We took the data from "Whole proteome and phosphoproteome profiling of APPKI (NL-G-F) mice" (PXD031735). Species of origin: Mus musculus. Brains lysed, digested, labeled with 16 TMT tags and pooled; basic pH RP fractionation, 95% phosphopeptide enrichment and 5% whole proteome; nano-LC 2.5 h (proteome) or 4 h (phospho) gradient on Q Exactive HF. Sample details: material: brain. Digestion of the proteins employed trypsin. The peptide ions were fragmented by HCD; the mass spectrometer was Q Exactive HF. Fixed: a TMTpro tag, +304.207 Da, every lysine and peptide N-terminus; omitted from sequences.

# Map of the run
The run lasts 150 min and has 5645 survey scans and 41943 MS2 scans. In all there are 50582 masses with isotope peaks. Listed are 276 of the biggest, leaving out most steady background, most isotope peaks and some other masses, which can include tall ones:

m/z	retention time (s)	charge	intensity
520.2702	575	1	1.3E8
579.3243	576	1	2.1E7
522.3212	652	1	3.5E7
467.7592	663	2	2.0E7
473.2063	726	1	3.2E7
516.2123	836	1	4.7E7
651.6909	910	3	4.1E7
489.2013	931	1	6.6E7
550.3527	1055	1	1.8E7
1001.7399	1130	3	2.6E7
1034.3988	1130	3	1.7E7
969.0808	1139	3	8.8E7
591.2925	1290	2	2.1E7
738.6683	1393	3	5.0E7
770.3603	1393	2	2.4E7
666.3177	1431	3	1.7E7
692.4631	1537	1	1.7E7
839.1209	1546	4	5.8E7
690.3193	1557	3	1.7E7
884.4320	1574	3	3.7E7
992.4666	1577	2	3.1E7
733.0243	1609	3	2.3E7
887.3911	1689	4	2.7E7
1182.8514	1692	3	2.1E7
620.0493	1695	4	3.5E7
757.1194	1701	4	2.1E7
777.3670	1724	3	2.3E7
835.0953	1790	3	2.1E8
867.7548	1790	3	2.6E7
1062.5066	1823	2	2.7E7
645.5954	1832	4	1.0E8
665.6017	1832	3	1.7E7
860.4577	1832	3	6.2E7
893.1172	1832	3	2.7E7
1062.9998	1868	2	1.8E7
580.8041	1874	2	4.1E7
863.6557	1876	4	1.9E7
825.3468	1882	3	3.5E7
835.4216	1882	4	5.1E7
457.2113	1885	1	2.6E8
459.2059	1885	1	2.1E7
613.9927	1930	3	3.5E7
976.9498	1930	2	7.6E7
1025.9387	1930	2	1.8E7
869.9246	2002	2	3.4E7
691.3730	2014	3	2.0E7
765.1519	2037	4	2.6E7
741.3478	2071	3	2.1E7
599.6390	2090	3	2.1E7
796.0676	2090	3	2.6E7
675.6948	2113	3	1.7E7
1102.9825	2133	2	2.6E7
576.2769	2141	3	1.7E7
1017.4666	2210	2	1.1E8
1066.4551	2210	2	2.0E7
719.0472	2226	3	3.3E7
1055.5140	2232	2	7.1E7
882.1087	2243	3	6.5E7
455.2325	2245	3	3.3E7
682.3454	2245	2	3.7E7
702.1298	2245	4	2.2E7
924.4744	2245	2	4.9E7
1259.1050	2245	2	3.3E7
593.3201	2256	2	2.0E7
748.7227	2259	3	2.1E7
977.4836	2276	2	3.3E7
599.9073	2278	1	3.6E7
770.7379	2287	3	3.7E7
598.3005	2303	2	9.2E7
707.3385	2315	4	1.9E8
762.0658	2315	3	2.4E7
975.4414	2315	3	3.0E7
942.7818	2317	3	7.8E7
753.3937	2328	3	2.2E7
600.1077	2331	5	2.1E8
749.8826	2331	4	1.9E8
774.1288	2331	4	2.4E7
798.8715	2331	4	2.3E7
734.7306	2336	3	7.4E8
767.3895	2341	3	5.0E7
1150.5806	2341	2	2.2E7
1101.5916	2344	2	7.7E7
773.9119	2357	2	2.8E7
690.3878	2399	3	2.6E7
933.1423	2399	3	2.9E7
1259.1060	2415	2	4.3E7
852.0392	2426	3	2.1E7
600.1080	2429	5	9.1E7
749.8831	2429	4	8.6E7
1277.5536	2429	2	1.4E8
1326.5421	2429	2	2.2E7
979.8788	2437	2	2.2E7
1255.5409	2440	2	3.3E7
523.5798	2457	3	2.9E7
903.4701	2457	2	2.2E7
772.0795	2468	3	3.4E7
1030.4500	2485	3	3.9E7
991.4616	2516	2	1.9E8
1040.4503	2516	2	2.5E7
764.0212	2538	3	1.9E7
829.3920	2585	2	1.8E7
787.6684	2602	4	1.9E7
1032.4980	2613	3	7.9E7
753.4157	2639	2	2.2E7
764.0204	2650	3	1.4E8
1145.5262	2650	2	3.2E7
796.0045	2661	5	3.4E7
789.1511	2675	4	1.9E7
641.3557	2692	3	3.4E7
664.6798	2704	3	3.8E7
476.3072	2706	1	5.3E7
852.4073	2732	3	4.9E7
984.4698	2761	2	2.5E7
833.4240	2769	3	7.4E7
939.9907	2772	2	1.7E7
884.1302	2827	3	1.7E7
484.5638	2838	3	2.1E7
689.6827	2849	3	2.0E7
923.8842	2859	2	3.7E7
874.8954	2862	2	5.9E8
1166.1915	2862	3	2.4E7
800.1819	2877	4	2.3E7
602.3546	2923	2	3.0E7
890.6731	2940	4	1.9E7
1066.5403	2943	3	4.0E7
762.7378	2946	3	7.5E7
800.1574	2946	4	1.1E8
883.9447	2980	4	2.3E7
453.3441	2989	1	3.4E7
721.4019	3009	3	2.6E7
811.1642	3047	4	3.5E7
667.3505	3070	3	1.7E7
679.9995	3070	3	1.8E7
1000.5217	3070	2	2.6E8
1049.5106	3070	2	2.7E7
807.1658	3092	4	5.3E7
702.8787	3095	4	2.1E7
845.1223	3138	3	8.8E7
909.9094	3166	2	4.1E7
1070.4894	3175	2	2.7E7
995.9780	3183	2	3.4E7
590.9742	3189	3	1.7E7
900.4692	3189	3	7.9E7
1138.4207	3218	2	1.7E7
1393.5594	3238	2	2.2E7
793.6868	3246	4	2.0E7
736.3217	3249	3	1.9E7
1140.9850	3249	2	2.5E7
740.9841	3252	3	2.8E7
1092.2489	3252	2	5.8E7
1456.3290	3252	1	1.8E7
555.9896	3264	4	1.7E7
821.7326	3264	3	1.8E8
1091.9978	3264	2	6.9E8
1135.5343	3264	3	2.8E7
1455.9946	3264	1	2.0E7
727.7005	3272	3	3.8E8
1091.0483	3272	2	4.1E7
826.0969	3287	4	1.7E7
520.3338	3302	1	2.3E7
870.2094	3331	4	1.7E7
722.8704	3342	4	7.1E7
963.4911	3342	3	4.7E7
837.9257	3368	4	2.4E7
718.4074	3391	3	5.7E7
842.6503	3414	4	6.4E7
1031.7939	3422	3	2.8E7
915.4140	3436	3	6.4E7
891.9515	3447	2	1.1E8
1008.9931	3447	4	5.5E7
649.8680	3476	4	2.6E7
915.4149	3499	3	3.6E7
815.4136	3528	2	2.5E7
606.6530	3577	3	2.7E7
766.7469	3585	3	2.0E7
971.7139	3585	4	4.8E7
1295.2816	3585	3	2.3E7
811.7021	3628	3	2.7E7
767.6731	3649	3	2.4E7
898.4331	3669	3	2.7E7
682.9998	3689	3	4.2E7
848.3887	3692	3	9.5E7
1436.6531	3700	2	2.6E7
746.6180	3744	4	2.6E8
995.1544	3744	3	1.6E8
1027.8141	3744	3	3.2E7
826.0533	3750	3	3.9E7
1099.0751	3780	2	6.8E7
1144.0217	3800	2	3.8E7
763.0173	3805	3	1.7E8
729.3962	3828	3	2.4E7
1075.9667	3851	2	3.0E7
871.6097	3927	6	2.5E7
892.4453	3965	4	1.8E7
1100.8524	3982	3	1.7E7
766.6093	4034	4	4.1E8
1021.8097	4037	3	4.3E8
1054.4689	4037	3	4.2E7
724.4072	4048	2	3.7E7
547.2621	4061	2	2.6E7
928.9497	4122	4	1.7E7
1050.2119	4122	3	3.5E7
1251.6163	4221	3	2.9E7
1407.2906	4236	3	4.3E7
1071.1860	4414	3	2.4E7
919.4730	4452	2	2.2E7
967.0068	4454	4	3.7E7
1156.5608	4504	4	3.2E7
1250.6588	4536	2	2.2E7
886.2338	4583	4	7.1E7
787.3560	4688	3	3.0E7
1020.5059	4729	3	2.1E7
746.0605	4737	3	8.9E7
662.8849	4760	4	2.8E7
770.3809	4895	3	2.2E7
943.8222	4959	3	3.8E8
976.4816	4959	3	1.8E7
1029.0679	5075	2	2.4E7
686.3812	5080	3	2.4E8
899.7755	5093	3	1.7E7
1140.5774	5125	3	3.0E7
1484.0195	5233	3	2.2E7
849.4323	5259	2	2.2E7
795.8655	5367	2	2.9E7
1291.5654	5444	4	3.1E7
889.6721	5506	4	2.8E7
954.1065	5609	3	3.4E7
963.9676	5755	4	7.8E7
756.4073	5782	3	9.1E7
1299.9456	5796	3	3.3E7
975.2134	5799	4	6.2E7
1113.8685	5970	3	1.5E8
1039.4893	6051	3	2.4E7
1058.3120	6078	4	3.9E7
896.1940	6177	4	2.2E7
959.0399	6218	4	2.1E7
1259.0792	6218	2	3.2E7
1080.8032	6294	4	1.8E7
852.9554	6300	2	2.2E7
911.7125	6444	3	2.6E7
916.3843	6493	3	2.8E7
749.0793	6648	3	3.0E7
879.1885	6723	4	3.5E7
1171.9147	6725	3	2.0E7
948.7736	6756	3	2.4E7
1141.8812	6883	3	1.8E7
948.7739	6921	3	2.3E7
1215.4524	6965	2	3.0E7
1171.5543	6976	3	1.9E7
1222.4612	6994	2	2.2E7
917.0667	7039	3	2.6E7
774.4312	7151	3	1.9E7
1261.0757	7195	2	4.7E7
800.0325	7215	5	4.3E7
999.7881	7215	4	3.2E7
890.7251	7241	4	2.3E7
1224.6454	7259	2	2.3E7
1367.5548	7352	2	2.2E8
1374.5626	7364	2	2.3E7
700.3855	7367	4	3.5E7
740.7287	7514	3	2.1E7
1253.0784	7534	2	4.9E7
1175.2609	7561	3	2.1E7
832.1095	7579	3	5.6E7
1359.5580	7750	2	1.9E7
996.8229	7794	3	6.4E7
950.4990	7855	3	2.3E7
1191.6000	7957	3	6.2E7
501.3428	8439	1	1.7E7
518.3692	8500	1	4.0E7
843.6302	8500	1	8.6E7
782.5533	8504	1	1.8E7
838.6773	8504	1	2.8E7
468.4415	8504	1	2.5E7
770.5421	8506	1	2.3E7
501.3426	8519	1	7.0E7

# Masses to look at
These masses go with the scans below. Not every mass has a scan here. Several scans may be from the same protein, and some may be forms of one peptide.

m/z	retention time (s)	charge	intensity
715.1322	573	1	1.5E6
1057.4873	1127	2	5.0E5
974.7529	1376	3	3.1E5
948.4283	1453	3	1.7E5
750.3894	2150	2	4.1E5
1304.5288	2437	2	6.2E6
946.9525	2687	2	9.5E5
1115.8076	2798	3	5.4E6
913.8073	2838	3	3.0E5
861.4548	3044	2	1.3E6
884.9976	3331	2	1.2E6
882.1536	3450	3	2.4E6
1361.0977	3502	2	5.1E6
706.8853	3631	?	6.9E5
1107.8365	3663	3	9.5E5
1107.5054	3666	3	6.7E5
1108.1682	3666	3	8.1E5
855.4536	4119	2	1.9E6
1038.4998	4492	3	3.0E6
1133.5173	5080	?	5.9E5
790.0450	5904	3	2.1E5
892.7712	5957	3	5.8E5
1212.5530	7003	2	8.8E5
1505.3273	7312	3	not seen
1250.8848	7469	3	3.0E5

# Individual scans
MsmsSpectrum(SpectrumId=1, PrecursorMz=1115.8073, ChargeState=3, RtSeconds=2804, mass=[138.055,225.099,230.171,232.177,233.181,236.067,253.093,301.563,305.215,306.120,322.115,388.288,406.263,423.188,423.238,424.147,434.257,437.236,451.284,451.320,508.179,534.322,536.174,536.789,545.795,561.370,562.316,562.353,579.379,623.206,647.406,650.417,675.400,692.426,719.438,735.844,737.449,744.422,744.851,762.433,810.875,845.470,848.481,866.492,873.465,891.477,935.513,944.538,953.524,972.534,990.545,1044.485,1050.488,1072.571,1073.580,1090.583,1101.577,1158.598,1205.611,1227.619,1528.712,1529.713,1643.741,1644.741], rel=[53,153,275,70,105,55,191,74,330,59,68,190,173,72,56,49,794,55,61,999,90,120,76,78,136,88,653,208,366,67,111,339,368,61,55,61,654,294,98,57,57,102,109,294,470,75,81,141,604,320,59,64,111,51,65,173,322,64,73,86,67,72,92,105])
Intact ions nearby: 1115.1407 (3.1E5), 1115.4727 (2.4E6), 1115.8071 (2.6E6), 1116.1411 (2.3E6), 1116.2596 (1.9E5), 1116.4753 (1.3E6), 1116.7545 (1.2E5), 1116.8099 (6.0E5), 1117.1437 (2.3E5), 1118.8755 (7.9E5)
Rank 1: EQLS(ph)EVEGS(ph)GEDDQGDDHSESAQK via the M+1 peak (0.99)
Matched peaks: 451.320: y1 | 434.257: b1 | 737.449: y4 | 562.316: b2 | 953.524: y6 | 873.465: b5-98 | 675.400: b3 | 579.379: y2 | 650.417: y3 | 305.215: intact tag | 1101.577: b7-98 | 972.534: b6-98 | 866.492: y5 | 744.422: b4-98 | 562.353: y2-17 | 253.093: DH internal | 406.263: a1 | 1090.583: y7 | 225.099: HS internal | 545.795: y7(2+) | 534.322: a2 | 647.406: a3 | 848.481: y5-18 | 744.851: y11-17(2+) | 561.370: y2-18 | 935.513: y6-18 | 536.789: y7-18(2+) | 1205.611: y8 | 1073.580: y7-18 iso1 | 1158.598: b8-98 | 810.875: y12(2+) | 719.438: y4-18 | 1072.571: y7-18

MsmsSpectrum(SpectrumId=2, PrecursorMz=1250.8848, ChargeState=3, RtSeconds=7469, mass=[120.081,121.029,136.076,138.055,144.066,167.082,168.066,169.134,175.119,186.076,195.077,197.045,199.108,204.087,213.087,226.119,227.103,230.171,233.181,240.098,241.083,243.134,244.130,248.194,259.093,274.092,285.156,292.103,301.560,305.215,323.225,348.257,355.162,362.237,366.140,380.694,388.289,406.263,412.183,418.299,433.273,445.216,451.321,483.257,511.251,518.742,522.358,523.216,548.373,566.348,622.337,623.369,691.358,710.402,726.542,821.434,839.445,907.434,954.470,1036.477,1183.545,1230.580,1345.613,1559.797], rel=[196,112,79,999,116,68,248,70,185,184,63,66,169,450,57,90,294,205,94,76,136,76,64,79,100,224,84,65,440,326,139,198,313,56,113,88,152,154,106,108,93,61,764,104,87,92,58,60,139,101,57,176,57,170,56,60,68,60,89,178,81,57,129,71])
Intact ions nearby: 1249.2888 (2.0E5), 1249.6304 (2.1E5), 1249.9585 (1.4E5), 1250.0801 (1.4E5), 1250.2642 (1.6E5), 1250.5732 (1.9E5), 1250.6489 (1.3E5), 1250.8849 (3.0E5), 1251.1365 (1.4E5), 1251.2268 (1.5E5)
Rank 1: TSES(ph)SEEFLEEEPEQ(deam)GVIDFEDESGDK (0.45); else TSES(ph)SEEFLEEEPEQGVIDFEDESGDK via the M+1 peak (0.25); else TSESS(ph)EEFLEEEPEQGVIDFEDESGDK via the M+1 peak (0.15)
Matched peaks under the best match: 451.321: y1 | 305.215: intact tag | 120.081: imm F | 1036.477: b7-98 | 623.369: y3 | 710.402: y4 | 406.263: b1 | 1345.613: y9 | 566.348: y2 | 954.470: y6 | 1183.545: b8-98 | 839.445: y5 | 907.434: b6-98 | 821.434: y5-18 | 622.337: b3 | 691.358: b4-98 | 1230.580: y8

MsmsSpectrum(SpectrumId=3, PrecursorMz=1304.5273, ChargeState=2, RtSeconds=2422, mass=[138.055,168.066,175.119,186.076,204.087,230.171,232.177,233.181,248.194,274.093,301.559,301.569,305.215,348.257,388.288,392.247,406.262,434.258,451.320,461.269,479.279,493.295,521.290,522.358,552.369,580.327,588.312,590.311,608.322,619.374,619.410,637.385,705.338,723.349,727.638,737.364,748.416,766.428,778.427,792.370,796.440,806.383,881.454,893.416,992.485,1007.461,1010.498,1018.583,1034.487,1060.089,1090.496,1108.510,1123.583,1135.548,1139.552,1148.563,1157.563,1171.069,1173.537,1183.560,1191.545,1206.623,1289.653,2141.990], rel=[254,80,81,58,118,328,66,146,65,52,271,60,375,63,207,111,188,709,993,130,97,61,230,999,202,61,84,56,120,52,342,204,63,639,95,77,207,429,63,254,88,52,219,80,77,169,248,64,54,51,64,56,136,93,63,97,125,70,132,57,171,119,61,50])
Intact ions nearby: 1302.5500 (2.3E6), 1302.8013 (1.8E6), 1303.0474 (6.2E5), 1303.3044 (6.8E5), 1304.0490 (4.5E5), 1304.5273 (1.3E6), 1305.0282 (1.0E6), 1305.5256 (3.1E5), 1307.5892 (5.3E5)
Rank 1: not identified

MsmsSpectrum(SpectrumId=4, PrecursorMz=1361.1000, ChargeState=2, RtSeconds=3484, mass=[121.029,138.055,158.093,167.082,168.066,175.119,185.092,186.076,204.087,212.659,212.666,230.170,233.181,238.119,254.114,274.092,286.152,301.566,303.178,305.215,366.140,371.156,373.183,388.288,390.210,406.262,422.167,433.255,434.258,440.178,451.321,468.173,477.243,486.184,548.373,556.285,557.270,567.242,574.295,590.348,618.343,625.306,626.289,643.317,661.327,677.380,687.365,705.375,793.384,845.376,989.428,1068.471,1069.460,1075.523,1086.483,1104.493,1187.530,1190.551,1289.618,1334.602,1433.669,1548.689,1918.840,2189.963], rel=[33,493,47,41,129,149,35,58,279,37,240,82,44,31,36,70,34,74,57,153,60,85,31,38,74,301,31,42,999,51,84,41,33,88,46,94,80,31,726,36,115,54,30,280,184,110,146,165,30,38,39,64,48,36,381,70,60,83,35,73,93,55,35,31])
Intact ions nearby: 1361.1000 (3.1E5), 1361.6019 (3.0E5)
Rank 1: EPSSPGTDDVFTPGSSDS(ph)PSSQR (0.55); else EPSSPGTDDVFTPGSS(ph)DSPSSQR (0.30); else EPSSPGTDDVFTPGS(ph)SDSPSSQR (0.05)
The peaks do not settle the modification site.
Matched peaks under the best match: 434.258: b1 | 574.295: y5 | 1086.483: y11-98 | 406.262: a1 | 643.317: y6-98 | 705.375: b4 | 305.215: intact tag | 175.119: y1 | 687.365: b4-18 | 618.343: b3 | 677.380: a4 | 556.285: y5-18 | 1433.669: y14-98 | 486.184: PGTDD internal | 371.156: PGTD internal | 1190.551: b9 | 557.270: y5-17 | 390.210: y3 | 1334.602: y13-98 | 1187.530: y12-98 | 303.178: y2 | 1548.689: y15-98 | 158.093: y1-17 | 167.082: PS-18 internal | 989.428: y10-98 | 845.376: y8-98 | 590.348: a3 | 1075.523: b8 | 185.092: PS internal | 1918.840: y19-98 | 1289.618: b10 | 286.152: y2-17 | 477.243: y4 | 2189.963: y22-98 | 373.183: y3-17

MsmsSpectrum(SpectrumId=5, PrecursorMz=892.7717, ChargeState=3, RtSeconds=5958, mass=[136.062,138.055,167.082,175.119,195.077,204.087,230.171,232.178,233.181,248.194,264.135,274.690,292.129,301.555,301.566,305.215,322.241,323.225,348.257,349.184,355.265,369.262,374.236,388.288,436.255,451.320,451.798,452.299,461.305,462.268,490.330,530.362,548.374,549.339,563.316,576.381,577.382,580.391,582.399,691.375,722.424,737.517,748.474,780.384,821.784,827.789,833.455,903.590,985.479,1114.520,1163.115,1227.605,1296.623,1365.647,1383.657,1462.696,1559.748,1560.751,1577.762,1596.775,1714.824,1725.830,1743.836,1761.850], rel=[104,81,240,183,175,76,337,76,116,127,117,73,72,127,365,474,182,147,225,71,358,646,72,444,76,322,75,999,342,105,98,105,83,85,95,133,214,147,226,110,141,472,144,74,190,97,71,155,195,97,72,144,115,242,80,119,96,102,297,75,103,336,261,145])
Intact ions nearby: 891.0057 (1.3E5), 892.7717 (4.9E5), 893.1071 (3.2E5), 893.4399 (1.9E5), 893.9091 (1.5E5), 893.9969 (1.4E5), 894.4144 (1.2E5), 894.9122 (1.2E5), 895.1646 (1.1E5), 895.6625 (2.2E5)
Rank 1: KPS(ph)PPSS(ph)LEMYQTLSSR (0.90); else KPS(ph)PPS(ph)SLEMYQTLSSR (0.10)
The peaks do not settle the modification site.
Matched peaks under the best match: 452.299: b3-98(2+) | 369.262: b1(2+) | 305.215: intact tag | 737.517: b1 | 1577.762: y14-98 | 985.479: y8 | 175.119: y1 | 903.590: b3-98 | 1227.605: y10 | 1296.623: y11-98 | 691.375: y6 | 462.268: y4 | 1114.520: y9 | 563.316: y5 | 1383.657: y12-98 | 349.184: y3

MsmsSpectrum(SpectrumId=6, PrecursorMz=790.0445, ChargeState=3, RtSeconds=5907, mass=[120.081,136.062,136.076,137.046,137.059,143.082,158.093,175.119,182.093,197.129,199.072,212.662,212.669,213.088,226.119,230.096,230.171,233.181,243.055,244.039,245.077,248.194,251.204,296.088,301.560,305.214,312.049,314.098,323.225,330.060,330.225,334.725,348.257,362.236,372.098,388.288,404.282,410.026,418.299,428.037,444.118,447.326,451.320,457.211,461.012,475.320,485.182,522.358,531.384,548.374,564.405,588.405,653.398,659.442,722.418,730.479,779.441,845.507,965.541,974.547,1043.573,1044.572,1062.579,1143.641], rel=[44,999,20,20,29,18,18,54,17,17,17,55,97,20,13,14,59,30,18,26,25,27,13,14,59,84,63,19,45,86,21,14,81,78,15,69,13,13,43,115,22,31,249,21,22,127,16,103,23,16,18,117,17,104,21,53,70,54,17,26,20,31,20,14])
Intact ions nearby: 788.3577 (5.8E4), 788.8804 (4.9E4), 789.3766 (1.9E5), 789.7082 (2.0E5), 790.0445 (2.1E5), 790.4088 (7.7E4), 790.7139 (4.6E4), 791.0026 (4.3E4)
Rank 1: GILAADES(ph)VGT(ph)M(ox)GNRLQR (0.99)
Matched peaks: 475.320: b2 | 588.405: b3 | 659.442: b4 | 305.214: intact tag | 362.236: b1 | 175.119: y1 | 845.507: b6 | 730.479: b5 | 447.326: a2 | 974.547: b7 | 1043.573: b8-98 | 158.093: y1-17

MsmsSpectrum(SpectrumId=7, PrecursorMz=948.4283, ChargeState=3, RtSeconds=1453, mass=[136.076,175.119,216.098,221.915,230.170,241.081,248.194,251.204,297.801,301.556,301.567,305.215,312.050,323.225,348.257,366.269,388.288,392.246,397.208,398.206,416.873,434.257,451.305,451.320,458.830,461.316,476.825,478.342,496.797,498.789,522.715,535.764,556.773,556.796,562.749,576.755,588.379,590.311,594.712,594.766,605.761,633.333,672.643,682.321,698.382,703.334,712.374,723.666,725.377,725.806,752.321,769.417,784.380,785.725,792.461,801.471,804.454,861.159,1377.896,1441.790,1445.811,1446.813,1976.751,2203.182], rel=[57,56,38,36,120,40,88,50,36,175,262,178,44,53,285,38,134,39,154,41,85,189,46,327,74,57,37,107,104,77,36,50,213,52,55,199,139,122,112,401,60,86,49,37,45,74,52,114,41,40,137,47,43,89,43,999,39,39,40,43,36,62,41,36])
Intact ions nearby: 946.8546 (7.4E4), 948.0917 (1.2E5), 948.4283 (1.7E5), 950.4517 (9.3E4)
Rank 1: ESS(ph)PDGSYTEEQSQESEHK via the M+1 peak (0.65); else ES(ph)SPDGSYTEEQSQESEHK via the M+1 peak (0.10); else ESSPDGS(ph)YTEEQSQESEHK via the M+1 peak (0.10); else something unlisted (0.15)
The peaks do not settle the modification site.
Matched peaks under the best match: 451.320: y1 | 434.257: b1 | 305.215: intact tag | 588.379: y2 | 590.311: b3-98 | 136.076: imm Y | 804.454: y4

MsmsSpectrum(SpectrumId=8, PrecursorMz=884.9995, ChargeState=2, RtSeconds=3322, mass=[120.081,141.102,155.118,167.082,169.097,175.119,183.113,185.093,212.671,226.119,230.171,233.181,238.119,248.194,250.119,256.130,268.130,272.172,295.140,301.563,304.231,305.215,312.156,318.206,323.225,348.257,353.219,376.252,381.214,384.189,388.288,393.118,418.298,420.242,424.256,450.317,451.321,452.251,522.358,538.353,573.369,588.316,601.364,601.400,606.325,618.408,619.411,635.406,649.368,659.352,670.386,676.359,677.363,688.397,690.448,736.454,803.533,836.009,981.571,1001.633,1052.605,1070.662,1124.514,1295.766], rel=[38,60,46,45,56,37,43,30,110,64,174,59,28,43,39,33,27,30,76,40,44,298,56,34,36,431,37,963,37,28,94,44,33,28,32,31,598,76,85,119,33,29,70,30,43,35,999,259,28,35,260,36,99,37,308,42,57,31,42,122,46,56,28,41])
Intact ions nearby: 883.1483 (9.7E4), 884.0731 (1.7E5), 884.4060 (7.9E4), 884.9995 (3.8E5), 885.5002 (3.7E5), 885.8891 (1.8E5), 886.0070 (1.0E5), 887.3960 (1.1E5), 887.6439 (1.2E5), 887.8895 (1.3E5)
Rank 1: APQS(ph)PTLAPAK (0.98)
Matched peaks: 619.411: y3 | 376.252: b1 | 451.321: y1 | 348.257: a1 | 690.448: y4 | 305.215: intact tag | 670.386: b4-98 | 1001.633: y7 | 522.358: y2 | 601.364: b3 | 226.119: PQ internal | 141.102: AP-28 internal | 803.533: y5 | 1070.662: y8-98 | 169.097: AP internal | 1052.605: b8-98 | 393.118: PQS(ph) internal | 981.571: b7-98 | 1295.766: y10-98 | 353.219: LAPA internal | 573.369: a3 | 836.009: precursor-98(2+) | 601.400: y3-18

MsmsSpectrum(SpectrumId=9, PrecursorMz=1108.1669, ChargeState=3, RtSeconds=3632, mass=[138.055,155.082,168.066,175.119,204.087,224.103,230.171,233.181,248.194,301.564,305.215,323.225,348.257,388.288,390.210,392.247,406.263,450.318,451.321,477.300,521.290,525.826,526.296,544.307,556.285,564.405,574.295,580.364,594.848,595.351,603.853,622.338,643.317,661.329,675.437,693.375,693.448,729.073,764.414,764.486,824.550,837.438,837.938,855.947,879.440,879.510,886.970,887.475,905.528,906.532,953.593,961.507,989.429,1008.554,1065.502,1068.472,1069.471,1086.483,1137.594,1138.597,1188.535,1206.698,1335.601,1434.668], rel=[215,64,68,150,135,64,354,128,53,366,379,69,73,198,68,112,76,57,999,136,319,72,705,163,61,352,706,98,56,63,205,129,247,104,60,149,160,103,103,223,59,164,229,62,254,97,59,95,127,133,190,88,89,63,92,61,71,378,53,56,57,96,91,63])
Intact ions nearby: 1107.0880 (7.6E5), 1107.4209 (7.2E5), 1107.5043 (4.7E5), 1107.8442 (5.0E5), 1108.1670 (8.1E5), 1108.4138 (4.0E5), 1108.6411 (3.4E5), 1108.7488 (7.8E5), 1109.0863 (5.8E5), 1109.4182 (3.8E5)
Rank 1: SKEPSS(ph)PGTDDVFTPGSSDS(ph)PSSQR via the M+2 peak (0.50); else SKEPS(ph)SPGTDDVFTPGSSDS(ph)PSSQR via the M+2 peak (0.15); else SKEPSS(ph)PGTDDVFTPGSS(ph)DSPSSQR via the M+2 peak (0.10); else SKEPSS(ph)PGTDDVFTPGS(ph)SDSPSSQR via the M+2 peak (0.10); else something unlisted (0.15)
The peaks do not settle the modification site.
Matched peaks under the best match: 574.295: y5 | 305.215: intact tag | 1086.483: y11-98 | 643.317: y6-98 | 603.853: b6-98(2+) | 953.593: b3 | 175.119: y1 | 477.300: b3(2+) | 392.247: b1 | 1206.698: b6-98 | 989.429: y10-98 | 525.826: b4(2+) | 390.210: y3 | 556.285: y5-18 | 824.550: b2

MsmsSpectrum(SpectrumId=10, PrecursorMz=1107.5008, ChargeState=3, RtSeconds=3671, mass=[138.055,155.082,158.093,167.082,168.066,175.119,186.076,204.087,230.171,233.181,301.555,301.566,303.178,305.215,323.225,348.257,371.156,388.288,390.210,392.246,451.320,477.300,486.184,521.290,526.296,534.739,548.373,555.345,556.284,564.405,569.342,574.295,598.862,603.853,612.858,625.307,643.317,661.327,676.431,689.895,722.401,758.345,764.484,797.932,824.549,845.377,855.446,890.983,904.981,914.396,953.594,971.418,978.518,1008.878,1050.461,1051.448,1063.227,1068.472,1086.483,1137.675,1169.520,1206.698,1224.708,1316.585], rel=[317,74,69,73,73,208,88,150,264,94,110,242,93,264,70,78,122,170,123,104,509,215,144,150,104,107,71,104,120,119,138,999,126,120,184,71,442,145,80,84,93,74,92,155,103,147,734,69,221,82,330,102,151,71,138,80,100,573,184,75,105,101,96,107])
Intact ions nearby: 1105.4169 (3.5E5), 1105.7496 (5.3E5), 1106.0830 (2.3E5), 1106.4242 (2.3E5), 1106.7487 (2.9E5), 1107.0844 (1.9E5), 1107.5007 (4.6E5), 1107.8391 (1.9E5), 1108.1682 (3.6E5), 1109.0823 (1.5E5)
Rank 1: SKEPSSPGTDDVFT(ph)PGSSDS(ph)PSSQR (0.85); else something unlisted (0.15)
Matched peaks: 574.295: y5 | 855.446: b11(2+) | 643.317: y6-98 | 953.594: b3 | 305.215: intact tag | 904.981: b12(2+) | 477.300: b3(2+) | 175.119: y1 | 612.858: b6(2+) | 1086.483: y11-98 | 797.932: b10(2+) | 978.518: b13(2+) | 845.377: y8-98 | 486.184: PGTDD internal | 569.342: b5(2+) | 390.210: y3 | 371.156: PGTD internal | 556.284: y5-18 | 603.853: b6-18(2+) | 392.246: b1 | 824.549: b2 | 1206.698: b6-18 | 1224.708: b6 | 303.178: y2 | 689.895: b8(2+) | 1137.675: b5 | 155.082: PG internal | 758.345: y7-98 | 158.093: y1-17

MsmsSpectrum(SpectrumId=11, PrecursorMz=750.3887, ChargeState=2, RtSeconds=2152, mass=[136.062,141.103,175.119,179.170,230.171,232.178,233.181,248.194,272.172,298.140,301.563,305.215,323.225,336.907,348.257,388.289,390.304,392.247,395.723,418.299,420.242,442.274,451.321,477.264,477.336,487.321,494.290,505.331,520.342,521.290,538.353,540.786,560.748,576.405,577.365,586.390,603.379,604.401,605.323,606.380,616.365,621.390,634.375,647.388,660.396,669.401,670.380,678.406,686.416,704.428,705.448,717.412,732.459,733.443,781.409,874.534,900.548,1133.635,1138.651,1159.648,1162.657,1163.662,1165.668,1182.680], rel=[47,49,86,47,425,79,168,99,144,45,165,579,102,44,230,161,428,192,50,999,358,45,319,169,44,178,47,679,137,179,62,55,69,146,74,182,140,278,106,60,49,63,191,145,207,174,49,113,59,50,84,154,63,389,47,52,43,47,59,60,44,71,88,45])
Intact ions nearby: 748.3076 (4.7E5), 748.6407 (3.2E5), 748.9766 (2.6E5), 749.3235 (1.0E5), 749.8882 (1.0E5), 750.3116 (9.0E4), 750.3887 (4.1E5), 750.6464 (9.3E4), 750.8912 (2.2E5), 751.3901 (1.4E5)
Rank 1: DTLM(ox)T(ph)SK (0.65); else DTLM(ox)TS(ph)K (0.25)
The peaks do not settle the modification site.
Matched peaks under the best match: 305.215: intact tag | 420.242: b1 | 451.321: y1 | 392.247: a1 | 634.375: b3 | 521.290: b2 | 717.412: b4-64 | 520.342: y2-18 | 621.390: y3-98 | 538.353: y2 | 606.380: a3 | 616.365: b3-18 | 781.409: b4

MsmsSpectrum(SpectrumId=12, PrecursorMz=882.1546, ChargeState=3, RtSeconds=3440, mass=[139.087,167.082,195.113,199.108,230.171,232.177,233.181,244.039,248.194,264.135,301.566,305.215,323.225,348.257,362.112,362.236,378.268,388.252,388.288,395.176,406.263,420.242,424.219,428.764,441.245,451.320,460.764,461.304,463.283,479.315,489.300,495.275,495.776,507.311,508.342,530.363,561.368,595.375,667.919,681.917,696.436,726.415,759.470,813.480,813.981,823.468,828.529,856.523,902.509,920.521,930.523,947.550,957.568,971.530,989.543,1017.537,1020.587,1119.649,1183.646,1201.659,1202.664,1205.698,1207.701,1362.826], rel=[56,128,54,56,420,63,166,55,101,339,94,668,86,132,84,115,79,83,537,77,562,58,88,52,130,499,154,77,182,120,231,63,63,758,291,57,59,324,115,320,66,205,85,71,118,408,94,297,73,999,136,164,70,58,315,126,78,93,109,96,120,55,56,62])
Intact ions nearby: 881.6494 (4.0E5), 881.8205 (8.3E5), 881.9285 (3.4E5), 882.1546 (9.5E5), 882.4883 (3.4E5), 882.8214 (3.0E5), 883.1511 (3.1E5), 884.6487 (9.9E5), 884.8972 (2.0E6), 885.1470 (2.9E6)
Rank 1: TTPPTQKPPS(ph)PPMSGK via the M+1 peak (0.99)
Matched peaks: 920.521: y6 | 507.311: b2 | 305.215: intact tag | 406.263: b1 | 451.320: y1 | 823.468: y5 | 595.375: y3 | 681.917: b7(2+) | 989.543: y7-98 | 856.523: PPTQK internal | 508.342: y2 | 489.300: b2-18 | 726.415: y4 | 460.764: y6(2+) | 930.523: b6 | 479.315: a2 | 813.981: b10-98(2+) iso1 | 1183.646: y9-98 | 424.219: PPTQ internal | 759.470: PTQK internal | 362.112: PPS(ph) internal | 378.268: a1 | 902.509: y6-18 | 813.480: b10-98(2+) | 495.776: y7-98(2+) iso1 | 495.275: y7-98(2+) | 1362.826: b7 | 561.368: QK internal | 530.363: KP internal | 199.108: TP internal | 195.113: PP internal

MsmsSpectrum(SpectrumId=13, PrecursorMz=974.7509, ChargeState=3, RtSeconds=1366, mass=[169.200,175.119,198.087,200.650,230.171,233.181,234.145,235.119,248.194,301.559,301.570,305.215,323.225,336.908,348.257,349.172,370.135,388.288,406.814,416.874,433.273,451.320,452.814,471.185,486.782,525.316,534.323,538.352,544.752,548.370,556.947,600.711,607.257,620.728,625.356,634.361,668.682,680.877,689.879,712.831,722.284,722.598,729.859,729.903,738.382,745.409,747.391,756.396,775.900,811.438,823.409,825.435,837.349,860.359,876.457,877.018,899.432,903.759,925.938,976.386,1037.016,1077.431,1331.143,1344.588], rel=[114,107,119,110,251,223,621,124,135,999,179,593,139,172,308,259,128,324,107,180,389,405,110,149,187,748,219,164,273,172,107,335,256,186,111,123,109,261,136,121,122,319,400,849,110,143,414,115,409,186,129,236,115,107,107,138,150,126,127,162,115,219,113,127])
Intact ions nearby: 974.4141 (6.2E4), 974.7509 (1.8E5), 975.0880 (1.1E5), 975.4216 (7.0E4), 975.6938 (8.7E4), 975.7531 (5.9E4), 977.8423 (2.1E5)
Rank 1: no peptide assigned

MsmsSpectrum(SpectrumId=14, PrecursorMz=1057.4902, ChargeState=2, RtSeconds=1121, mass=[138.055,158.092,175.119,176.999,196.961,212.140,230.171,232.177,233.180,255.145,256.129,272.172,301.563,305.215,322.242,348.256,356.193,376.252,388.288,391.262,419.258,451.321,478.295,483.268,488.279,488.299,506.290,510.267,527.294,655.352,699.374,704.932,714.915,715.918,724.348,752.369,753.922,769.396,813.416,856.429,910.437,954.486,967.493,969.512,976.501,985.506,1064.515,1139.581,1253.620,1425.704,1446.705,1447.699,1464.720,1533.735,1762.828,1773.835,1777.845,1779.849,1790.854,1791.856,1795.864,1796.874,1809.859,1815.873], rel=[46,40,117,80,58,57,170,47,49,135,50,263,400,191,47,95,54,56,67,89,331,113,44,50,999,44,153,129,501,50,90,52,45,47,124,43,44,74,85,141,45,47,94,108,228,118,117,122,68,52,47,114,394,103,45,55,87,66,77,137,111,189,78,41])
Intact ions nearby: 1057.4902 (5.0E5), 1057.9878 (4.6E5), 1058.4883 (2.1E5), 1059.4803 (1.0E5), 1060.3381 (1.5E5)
Rank 1: NS(ph)PNNM(ox)SLSNQPGTPR (0.90); else NSPNNM(ox)S(ph)LSNQPGTPR (0.05)
The peaks do not settle the modification site.
Matched peaks under the best match: 488.279: b2-98 | 527.294: y5 | 1464.720: y14-64 | 419.258: b1 | 272.172: y2 | 305.215: intact tag | 856.429: y8 | 255.145: y2-17 | 510.267: y5-17 | 1139.581: y11-64 | 175.119: y1 | 969.512: y9 | 699.374: b4-98 | 391.262: a1 | 813.416: b5-98 | 769.396: y7 | 1253.620: y12-64 | 356.193: y3-17 | 256.129: PGT internal | 655.352: y6 | 752.369: y7-17 | 158.092: y1-17

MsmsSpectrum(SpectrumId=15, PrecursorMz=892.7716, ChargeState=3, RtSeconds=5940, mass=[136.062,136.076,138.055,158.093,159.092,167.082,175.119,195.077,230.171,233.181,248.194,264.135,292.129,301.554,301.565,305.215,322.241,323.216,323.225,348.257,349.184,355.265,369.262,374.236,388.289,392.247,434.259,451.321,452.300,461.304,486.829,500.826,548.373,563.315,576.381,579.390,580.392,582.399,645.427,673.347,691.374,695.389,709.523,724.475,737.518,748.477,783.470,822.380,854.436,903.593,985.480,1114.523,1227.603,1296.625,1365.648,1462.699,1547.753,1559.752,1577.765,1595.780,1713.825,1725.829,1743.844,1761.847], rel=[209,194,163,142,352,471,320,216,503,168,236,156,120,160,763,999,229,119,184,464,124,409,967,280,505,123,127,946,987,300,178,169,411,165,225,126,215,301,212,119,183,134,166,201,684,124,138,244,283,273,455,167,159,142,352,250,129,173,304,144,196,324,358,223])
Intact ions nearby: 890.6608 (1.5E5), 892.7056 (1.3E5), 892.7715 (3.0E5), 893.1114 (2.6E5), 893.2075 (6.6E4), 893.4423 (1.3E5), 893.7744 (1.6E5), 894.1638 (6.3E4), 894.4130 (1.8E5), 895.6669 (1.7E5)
Same precursor as scan 5 and at about the same time. The peaks in common include that scan's b1(2+), y1, y3, y5, y6, y8, y9 and y10.
Rank 1: KPS(ph)PPSS(ph)LEMYQTLSSR (0.90); else KPS(ph)PPS(ph)SLEMYQTLSSR (0.05)
The peaks do not settle the modification site.
Matched peaks under the best match: 305.215: intact tag | 452.300: b3-98(2+) | 369.262: b1(2+) | 737.518: b1 | 985.480: y8 | 175.119: y1 | 1577.765: y14-98 | 854.436: y7 | 903.593: b3-98 | 136.076: imm Y | 691.374: y6 | 500.826: b4-98(2+) | 1114.523: y9 | 709.523: a1 | 563.315: y5 | 1227.603: y10 | 1296.625: y11-98 | 158.093: y1-17 | 349.184: y3

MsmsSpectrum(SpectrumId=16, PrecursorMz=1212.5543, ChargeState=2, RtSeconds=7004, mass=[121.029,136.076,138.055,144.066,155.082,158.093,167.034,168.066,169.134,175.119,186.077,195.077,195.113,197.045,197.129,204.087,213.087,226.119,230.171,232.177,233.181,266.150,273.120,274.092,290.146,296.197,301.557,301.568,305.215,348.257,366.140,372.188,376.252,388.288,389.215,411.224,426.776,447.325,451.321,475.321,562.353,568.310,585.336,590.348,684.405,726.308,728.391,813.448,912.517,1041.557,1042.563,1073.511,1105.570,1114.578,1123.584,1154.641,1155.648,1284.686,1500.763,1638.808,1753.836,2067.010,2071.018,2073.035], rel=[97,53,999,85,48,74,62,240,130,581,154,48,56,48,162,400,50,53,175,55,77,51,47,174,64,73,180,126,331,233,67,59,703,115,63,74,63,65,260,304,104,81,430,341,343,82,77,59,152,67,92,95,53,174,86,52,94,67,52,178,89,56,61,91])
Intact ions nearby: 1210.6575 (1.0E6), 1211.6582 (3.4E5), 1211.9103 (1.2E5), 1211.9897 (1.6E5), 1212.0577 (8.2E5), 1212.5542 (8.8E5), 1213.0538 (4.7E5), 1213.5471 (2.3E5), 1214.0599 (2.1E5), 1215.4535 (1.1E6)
Rank 1: AVDS(ph)S(ph)SEEIEVEVPVVDR via the M+1 peak (0.40); else AVDS(ph)SS(ph)EEIEVEVPVVDR via the M+1 peak (0.35); else AVDSS(ph)S(ph)EEIEVEVPVVDR via the M+1 peak (0.25)
The peaks do not settle the modification site.
Matched peaks under the best match: 376.252: b1 | 175.119: y1 | 585.336: y5 | 684.405: y6 | 590.348: b3 | 305.215: intact tag | 475.321: b2 | 348.257: a1 | 912.517: y8 | 562.353: a3 | 1155.648: y10 iso1 | 1042.563: y9 iso1 | 568.310: y5-17 | 158.093: y1-17 | 411.224: PVVD internal | 296.197: VPV internal | 1041.557: y9 | 447.325: a2 | 290.146: y2 | 389.215: y3 | 372.188: y3-17 | 813.448: y7 | 1154.641: y10 | 273.120: y2-17

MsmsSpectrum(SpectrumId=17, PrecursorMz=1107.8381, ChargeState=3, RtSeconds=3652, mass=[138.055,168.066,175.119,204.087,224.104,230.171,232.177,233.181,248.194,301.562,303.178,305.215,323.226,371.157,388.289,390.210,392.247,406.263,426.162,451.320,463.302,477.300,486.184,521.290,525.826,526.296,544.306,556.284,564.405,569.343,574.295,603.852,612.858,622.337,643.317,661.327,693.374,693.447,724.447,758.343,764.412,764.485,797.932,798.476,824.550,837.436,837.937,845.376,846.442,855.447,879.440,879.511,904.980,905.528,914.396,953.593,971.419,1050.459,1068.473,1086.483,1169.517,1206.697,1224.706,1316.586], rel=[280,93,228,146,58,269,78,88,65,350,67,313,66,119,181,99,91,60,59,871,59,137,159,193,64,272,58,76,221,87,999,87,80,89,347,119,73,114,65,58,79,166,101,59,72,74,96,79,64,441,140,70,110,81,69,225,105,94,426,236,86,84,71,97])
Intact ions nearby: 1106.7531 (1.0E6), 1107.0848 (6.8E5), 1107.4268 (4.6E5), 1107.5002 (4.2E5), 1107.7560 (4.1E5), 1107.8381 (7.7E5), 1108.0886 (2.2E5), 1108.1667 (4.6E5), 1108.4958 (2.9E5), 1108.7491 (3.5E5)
Rank 1: SKEPSSPGTDDVFT(ph)PGSSDS(ph)PSSQR via the M+1 peak (0.95)
Matched peaks: 574.295: y5 | 855.447: b11(2+) | 643.317: y6-98 | 305.215: intact tag | 1086.483: y11-98 | 175.119: y1 | 953.593: b3 | 486.184: PGTDD internal | 477.300: b3(2+) | 371.157: PGTD internal | 904.980: b12(2+) | 797.932: b10(2+) | 390.210: y3 | 392.247: b1 | 569.343: b5(2+) | 603.852: b6-18(2+) | 1206.697: b6-18 | 612.858: b6(2+) | 845.376: y8-98 | 556.284: y5-18 | 824.550: b2 | 1224.706: b6 | 303.178: y2 | 846.442: b11-18(2+) | 525.826: b4(2+) | 758.343: y7-98

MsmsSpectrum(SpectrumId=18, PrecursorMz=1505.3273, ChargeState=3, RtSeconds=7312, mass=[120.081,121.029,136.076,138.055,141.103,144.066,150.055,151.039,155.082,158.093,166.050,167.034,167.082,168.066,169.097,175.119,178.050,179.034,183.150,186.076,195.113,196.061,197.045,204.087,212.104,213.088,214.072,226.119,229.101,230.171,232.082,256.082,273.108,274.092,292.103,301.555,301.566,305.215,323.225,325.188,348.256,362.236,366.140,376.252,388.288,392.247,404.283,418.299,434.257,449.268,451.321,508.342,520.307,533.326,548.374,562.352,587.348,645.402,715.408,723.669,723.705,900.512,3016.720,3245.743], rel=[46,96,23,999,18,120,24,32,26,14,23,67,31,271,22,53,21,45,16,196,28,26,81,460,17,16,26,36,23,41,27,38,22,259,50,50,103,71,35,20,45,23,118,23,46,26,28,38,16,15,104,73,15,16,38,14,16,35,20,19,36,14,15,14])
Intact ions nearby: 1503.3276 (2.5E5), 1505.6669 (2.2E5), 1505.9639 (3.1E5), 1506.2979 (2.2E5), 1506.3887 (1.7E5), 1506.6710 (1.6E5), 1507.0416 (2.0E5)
Rank 1: GPQQDS(ph)DSDDGEALGGNPMVAGFQDDVDIEDQT(ph)HGK via the M+1 peak (0.30); else GPQQDSDS(ph)DDGEALGGNPMVAGFQDDVDIEDQT(ph)HGK via the M+1 peak (0.20); else GPQQDS(ph)DS(ph)DDGEALGGNPMVAGFQDDVDIEDQTHGK via the M+1 peak (0.05); else something unlisted (0.45)
The peaks do not settle the modification site.
Matched peaks under the best match: 451.321: y1 | 508.342: y2 | 305.215: intact tag | 120.081: imm F | 645.402: y3 | 362.236: b1 | 715.408: b4 | 587.348: b3

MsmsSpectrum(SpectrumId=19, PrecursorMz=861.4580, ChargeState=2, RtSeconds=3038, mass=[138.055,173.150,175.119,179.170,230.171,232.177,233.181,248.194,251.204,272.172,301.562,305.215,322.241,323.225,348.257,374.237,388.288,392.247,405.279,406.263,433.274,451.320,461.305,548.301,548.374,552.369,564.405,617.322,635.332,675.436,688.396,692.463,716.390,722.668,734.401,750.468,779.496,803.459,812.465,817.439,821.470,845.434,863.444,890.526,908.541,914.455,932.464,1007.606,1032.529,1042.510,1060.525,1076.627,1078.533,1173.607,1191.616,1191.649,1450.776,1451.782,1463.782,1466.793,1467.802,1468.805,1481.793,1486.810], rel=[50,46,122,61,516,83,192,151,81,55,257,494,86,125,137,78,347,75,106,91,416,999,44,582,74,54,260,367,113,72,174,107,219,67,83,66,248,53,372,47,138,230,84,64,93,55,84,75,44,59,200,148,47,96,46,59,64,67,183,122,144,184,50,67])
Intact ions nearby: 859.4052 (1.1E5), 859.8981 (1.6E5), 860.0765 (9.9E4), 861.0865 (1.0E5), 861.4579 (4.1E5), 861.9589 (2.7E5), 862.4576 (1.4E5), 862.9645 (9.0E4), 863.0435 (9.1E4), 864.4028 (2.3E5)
Rank 1: QDS(ph)VESQLK (0.85); else something unlisted (0.15)
Matched peaks: 451.320: y1 | 548.301: b2 | 305.215: intact tag | 433.274: b1 | 812.465: precursor-98(2+) | 617.322: b3-98 | 564.405: y2 | 779.496: y4 | 845.434: b5-98 | 716.390: b4-98 | 1060.525: b7-98 | 1076.627: y7-98 | 692.463: y3 | 405.279: a1 | 1173.607: b8-98 | 908.541: y5 | 932.464: b6-98 | 1007.606: y6 | 675.436: y3-17 | 890.526: y5-18 | 1191.649: y8-98

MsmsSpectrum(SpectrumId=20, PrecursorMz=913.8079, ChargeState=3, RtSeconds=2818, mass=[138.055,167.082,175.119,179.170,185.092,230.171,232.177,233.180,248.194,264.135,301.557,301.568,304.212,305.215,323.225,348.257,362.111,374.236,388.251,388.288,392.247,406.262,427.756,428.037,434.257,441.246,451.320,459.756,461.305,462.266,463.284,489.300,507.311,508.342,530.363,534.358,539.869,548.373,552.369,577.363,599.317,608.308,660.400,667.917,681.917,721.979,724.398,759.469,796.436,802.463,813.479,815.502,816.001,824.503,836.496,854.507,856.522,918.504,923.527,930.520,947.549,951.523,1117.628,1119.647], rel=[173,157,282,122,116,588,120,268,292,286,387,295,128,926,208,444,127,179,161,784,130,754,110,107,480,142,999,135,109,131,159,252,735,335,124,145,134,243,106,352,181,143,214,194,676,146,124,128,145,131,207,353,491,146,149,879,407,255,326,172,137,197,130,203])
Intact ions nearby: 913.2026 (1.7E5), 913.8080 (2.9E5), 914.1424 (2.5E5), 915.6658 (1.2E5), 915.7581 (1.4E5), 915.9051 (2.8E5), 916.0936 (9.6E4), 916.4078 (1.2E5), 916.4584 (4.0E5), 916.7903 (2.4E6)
Rank 1: TTPPTQKPPS(ph)PPM(ox)S(ph)GK (0.99)
Matched peaks: 451.320: y1 | 305.215: intact tag | 406.262: b1 | 507.311: b2 | 681.917: b7(2+) | 856.522: PPTQK internal | 577.363: y3-98 | 508.342: y2 | 918.504: y6-98 | 489.300: b2-18 | 813.479: b10-98(2+) | 930.520: b6 | 459.756: y6-98(2+) | 802.463: b5 | 759.469: PTQK internal | 362.111: PPS(ph) internal | 724.398: y4-98

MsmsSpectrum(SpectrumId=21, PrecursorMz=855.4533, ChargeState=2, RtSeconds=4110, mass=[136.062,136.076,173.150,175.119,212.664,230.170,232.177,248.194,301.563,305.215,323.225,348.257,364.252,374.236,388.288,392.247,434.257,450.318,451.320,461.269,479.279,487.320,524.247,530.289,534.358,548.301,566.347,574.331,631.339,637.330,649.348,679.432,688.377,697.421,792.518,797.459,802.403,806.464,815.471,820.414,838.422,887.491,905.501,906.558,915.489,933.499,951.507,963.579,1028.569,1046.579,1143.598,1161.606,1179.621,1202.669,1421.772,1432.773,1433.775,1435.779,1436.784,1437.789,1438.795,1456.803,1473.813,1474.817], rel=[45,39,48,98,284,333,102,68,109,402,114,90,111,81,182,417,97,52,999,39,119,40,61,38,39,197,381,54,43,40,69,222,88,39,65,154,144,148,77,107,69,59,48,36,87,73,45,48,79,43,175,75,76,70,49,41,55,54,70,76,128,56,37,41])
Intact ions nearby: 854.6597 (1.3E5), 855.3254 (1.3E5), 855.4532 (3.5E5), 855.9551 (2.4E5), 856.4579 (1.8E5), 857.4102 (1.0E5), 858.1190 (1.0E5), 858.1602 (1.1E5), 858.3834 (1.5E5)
Rank 1: SSS(ph)TGNLLDK (0.80); else SSST(ph)GNLLDK (0.15)
The peaks do not settle the modification site.
Matched peaks under the best match: 451.320: y1 | 392.247: b1 | 305.215: intact tag | 566.347: y2 | 679.432: y3 | 548.301: b3-98 | 806.464: precursor-98(2+) | 479.279: b2 | 364.252: a1 | 820.414: b6-98 | 1161.606: b9-98 | 933.499: b7-98 | 649.348: b4-98 | 792.518: y4 | 963.579: y6 | 1046.579: b8-98 | 461.269: b2-18 | 906.558: y5

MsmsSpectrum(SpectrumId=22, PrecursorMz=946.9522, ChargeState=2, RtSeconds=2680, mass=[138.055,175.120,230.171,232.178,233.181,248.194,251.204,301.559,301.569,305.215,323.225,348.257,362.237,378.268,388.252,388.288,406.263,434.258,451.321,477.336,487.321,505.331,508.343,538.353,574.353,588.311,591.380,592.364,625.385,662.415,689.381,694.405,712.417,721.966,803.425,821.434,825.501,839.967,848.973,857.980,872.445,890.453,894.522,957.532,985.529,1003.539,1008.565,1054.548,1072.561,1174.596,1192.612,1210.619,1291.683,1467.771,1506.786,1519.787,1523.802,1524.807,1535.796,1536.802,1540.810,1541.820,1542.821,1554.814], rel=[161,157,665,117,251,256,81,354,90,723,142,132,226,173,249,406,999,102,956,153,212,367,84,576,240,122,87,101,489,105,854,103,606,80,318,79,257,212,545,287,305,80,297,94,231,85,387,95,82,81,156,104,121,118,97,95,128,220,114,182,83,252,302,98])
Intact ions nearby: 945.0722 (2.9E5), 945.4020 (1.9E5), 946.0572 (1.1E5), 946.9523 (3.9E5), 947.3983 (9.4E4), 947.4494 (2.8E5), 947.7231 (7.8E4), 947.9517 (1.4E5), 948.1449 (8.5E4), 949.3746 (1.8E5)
Rank 1: TVS(ph)DNS(ph)LSSSK (0.85); else TVS(ph)DNSLS(ph)SSK (0.10)
The peaks do not settle the modification site.
Matched peaks under the best match: 406.263: b1 | 451.321: y1 | 689.381: b4-98 | 305.215: intact tag | 712.417: y4 | 538.353: y2 | 625.385: y3 | 1008.565: y7-98 | 505.331: b2 | 803.425: b5-98 | 894.522: y6-98 | 825.501: y5 | 574.353: b3-98 | 487.321: b2-18 | 378.268: a1 | 477.336: a2 | 694.405: y4-18

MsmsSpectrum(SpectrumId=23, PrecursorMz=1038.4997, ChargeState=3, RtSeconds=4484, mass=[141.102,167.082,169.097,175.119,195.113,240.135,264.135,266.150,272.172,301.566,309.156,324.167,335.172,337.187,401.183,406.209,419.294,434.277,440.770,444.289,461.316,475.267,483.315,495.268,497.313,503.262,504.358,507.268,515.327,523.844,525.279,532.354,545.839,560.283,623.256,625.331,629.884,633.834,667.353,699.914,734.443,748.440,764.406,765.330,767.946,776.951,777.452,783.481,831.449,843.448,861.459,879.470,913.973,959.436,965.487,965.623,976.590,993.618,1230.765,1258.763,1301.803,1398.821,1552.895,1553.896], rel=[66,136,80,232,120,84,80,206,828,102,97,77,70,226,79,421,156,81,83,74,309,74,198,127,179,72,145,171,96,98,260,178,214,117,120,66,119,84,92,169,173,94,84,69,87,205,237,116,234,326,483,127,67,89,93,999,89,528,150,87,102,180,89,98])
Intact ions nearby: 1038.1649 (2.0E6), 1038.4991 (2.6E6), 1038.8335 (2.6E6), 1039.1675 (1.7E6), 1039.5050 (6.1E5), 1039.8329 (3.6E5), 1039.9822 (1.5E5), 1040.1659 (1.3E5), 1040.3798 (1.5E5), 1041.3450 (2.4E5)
Rank 1: unknown

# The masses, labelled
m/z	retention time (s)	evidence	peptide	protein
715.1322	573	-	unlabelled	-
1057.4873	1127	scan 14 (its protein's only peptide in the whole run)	NS(ph)PNNM(ox)SLSNQPGTPR (site uncertain)	Ssbp2 (rests on one peptide)
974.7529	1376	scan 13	unlabelled	-
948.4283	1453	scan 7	ESS(ph)PDGSYTEEQSQESEHK via the M+1 peak (uncertain)	Fnbp1, if the peptide is right
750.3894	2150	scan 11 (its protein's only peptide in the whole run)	DTLM(ox)T(ph)SK (site uncertain)	Cdh12 (rests on one peptide)
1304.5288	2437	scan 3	unlabelled	-
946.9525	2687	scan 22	TVS(ph)DNS(ph)LSSSK (site uncertain)	Fnbp1 (or a close relative)
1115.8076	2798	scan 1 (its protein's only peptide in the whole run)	EQLS(ph)EVEGS(ph)GEDDQGDDHSESAQK via the M+1 peak	Usp4 (rests on one peptide)
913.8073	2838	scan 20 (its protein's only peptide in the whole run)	TTPPTQKPPS(ph)PPM(ox)S(ph)GK	Abi2 (rests on one peptide)
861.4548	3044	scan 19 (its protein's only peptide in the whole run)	QDS(ph)VESQLK	Eeig2 (rests on one peptide)
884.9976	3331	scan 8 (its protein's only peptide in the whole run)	APQS(ph)PTLAPAK	Cxadr (rests on one peptide)
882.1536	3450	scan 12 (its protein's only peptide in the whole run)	TTPPTQKPPS(ph)PPMSGK via the M+1 peak	Abi2 (rests on one peptide)
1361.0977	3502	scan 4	EPSSPGTDDVFTPGSSDS(ph)PSSQR (site uncertain)	Slc9a1
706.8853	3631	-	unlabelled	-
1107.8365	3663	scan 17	SKEPSSPGTDDVFT(ph)PGSSDS(ph)PSSQR via the M+1 peak	Slc9a1
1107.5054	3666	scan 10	SKEPSSPGTDDVFT(ph)PGSSDS(ph)PSSQR	Slc9a1
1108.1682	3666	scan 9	SKEPSS(ph)PGTDDVFTPGSSDS(ph)PSSQR via the M+2 peak (uncertain)	Slc9a1, if the peptide is right
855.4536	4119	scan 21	SSS(ph)TGNLLDK (site uncertain)	Baiap2
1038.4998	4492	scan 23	unlabelled	-
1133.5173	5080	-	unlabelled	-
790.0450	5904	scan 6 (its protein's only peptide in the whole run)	GILAADES(ph)VGT(ph)M(ox)GNRLQR	Aldob (rests on one peptide)
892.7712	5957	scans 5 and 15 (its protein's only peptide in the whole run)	KPS(ph)PPSS(ph)LEMYQTLSSR (site uncertain)	Stim2 (rests on one peptide)
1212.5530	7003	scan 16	AVDS(ph)S(ph)SEEIEVEVPVVDR via the M+1 peak (site uncertain)	Fam169a
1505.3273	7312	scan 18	GPQQDS(ph)DSDDGEALGGNPMVAGFQDDVDIEDQT(ph)HGK via the M+1 peak (only a guess)	Rabl6, if the peptide is right
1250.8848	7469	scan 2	TSES(ph)SEEFLEEEPEQ(deam)GVIDFEDESGDK (modification uncertain)	Fam169a

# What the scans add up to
- Scans 2 and 16: 2 peptides of Soluble lamin-associated protein of 75 kDa (Fam169a, Q5XG69). These scans cover residues 373-399 and 627-644 of its 665 residues.
- Scans 4, 10 and 17: 2 peptides of Sodium/hydrogen exchanger 1 (Slc9a1, Q61165). These scans cover residues 771-795 of its 820 residues. Scan 9 may belong here too.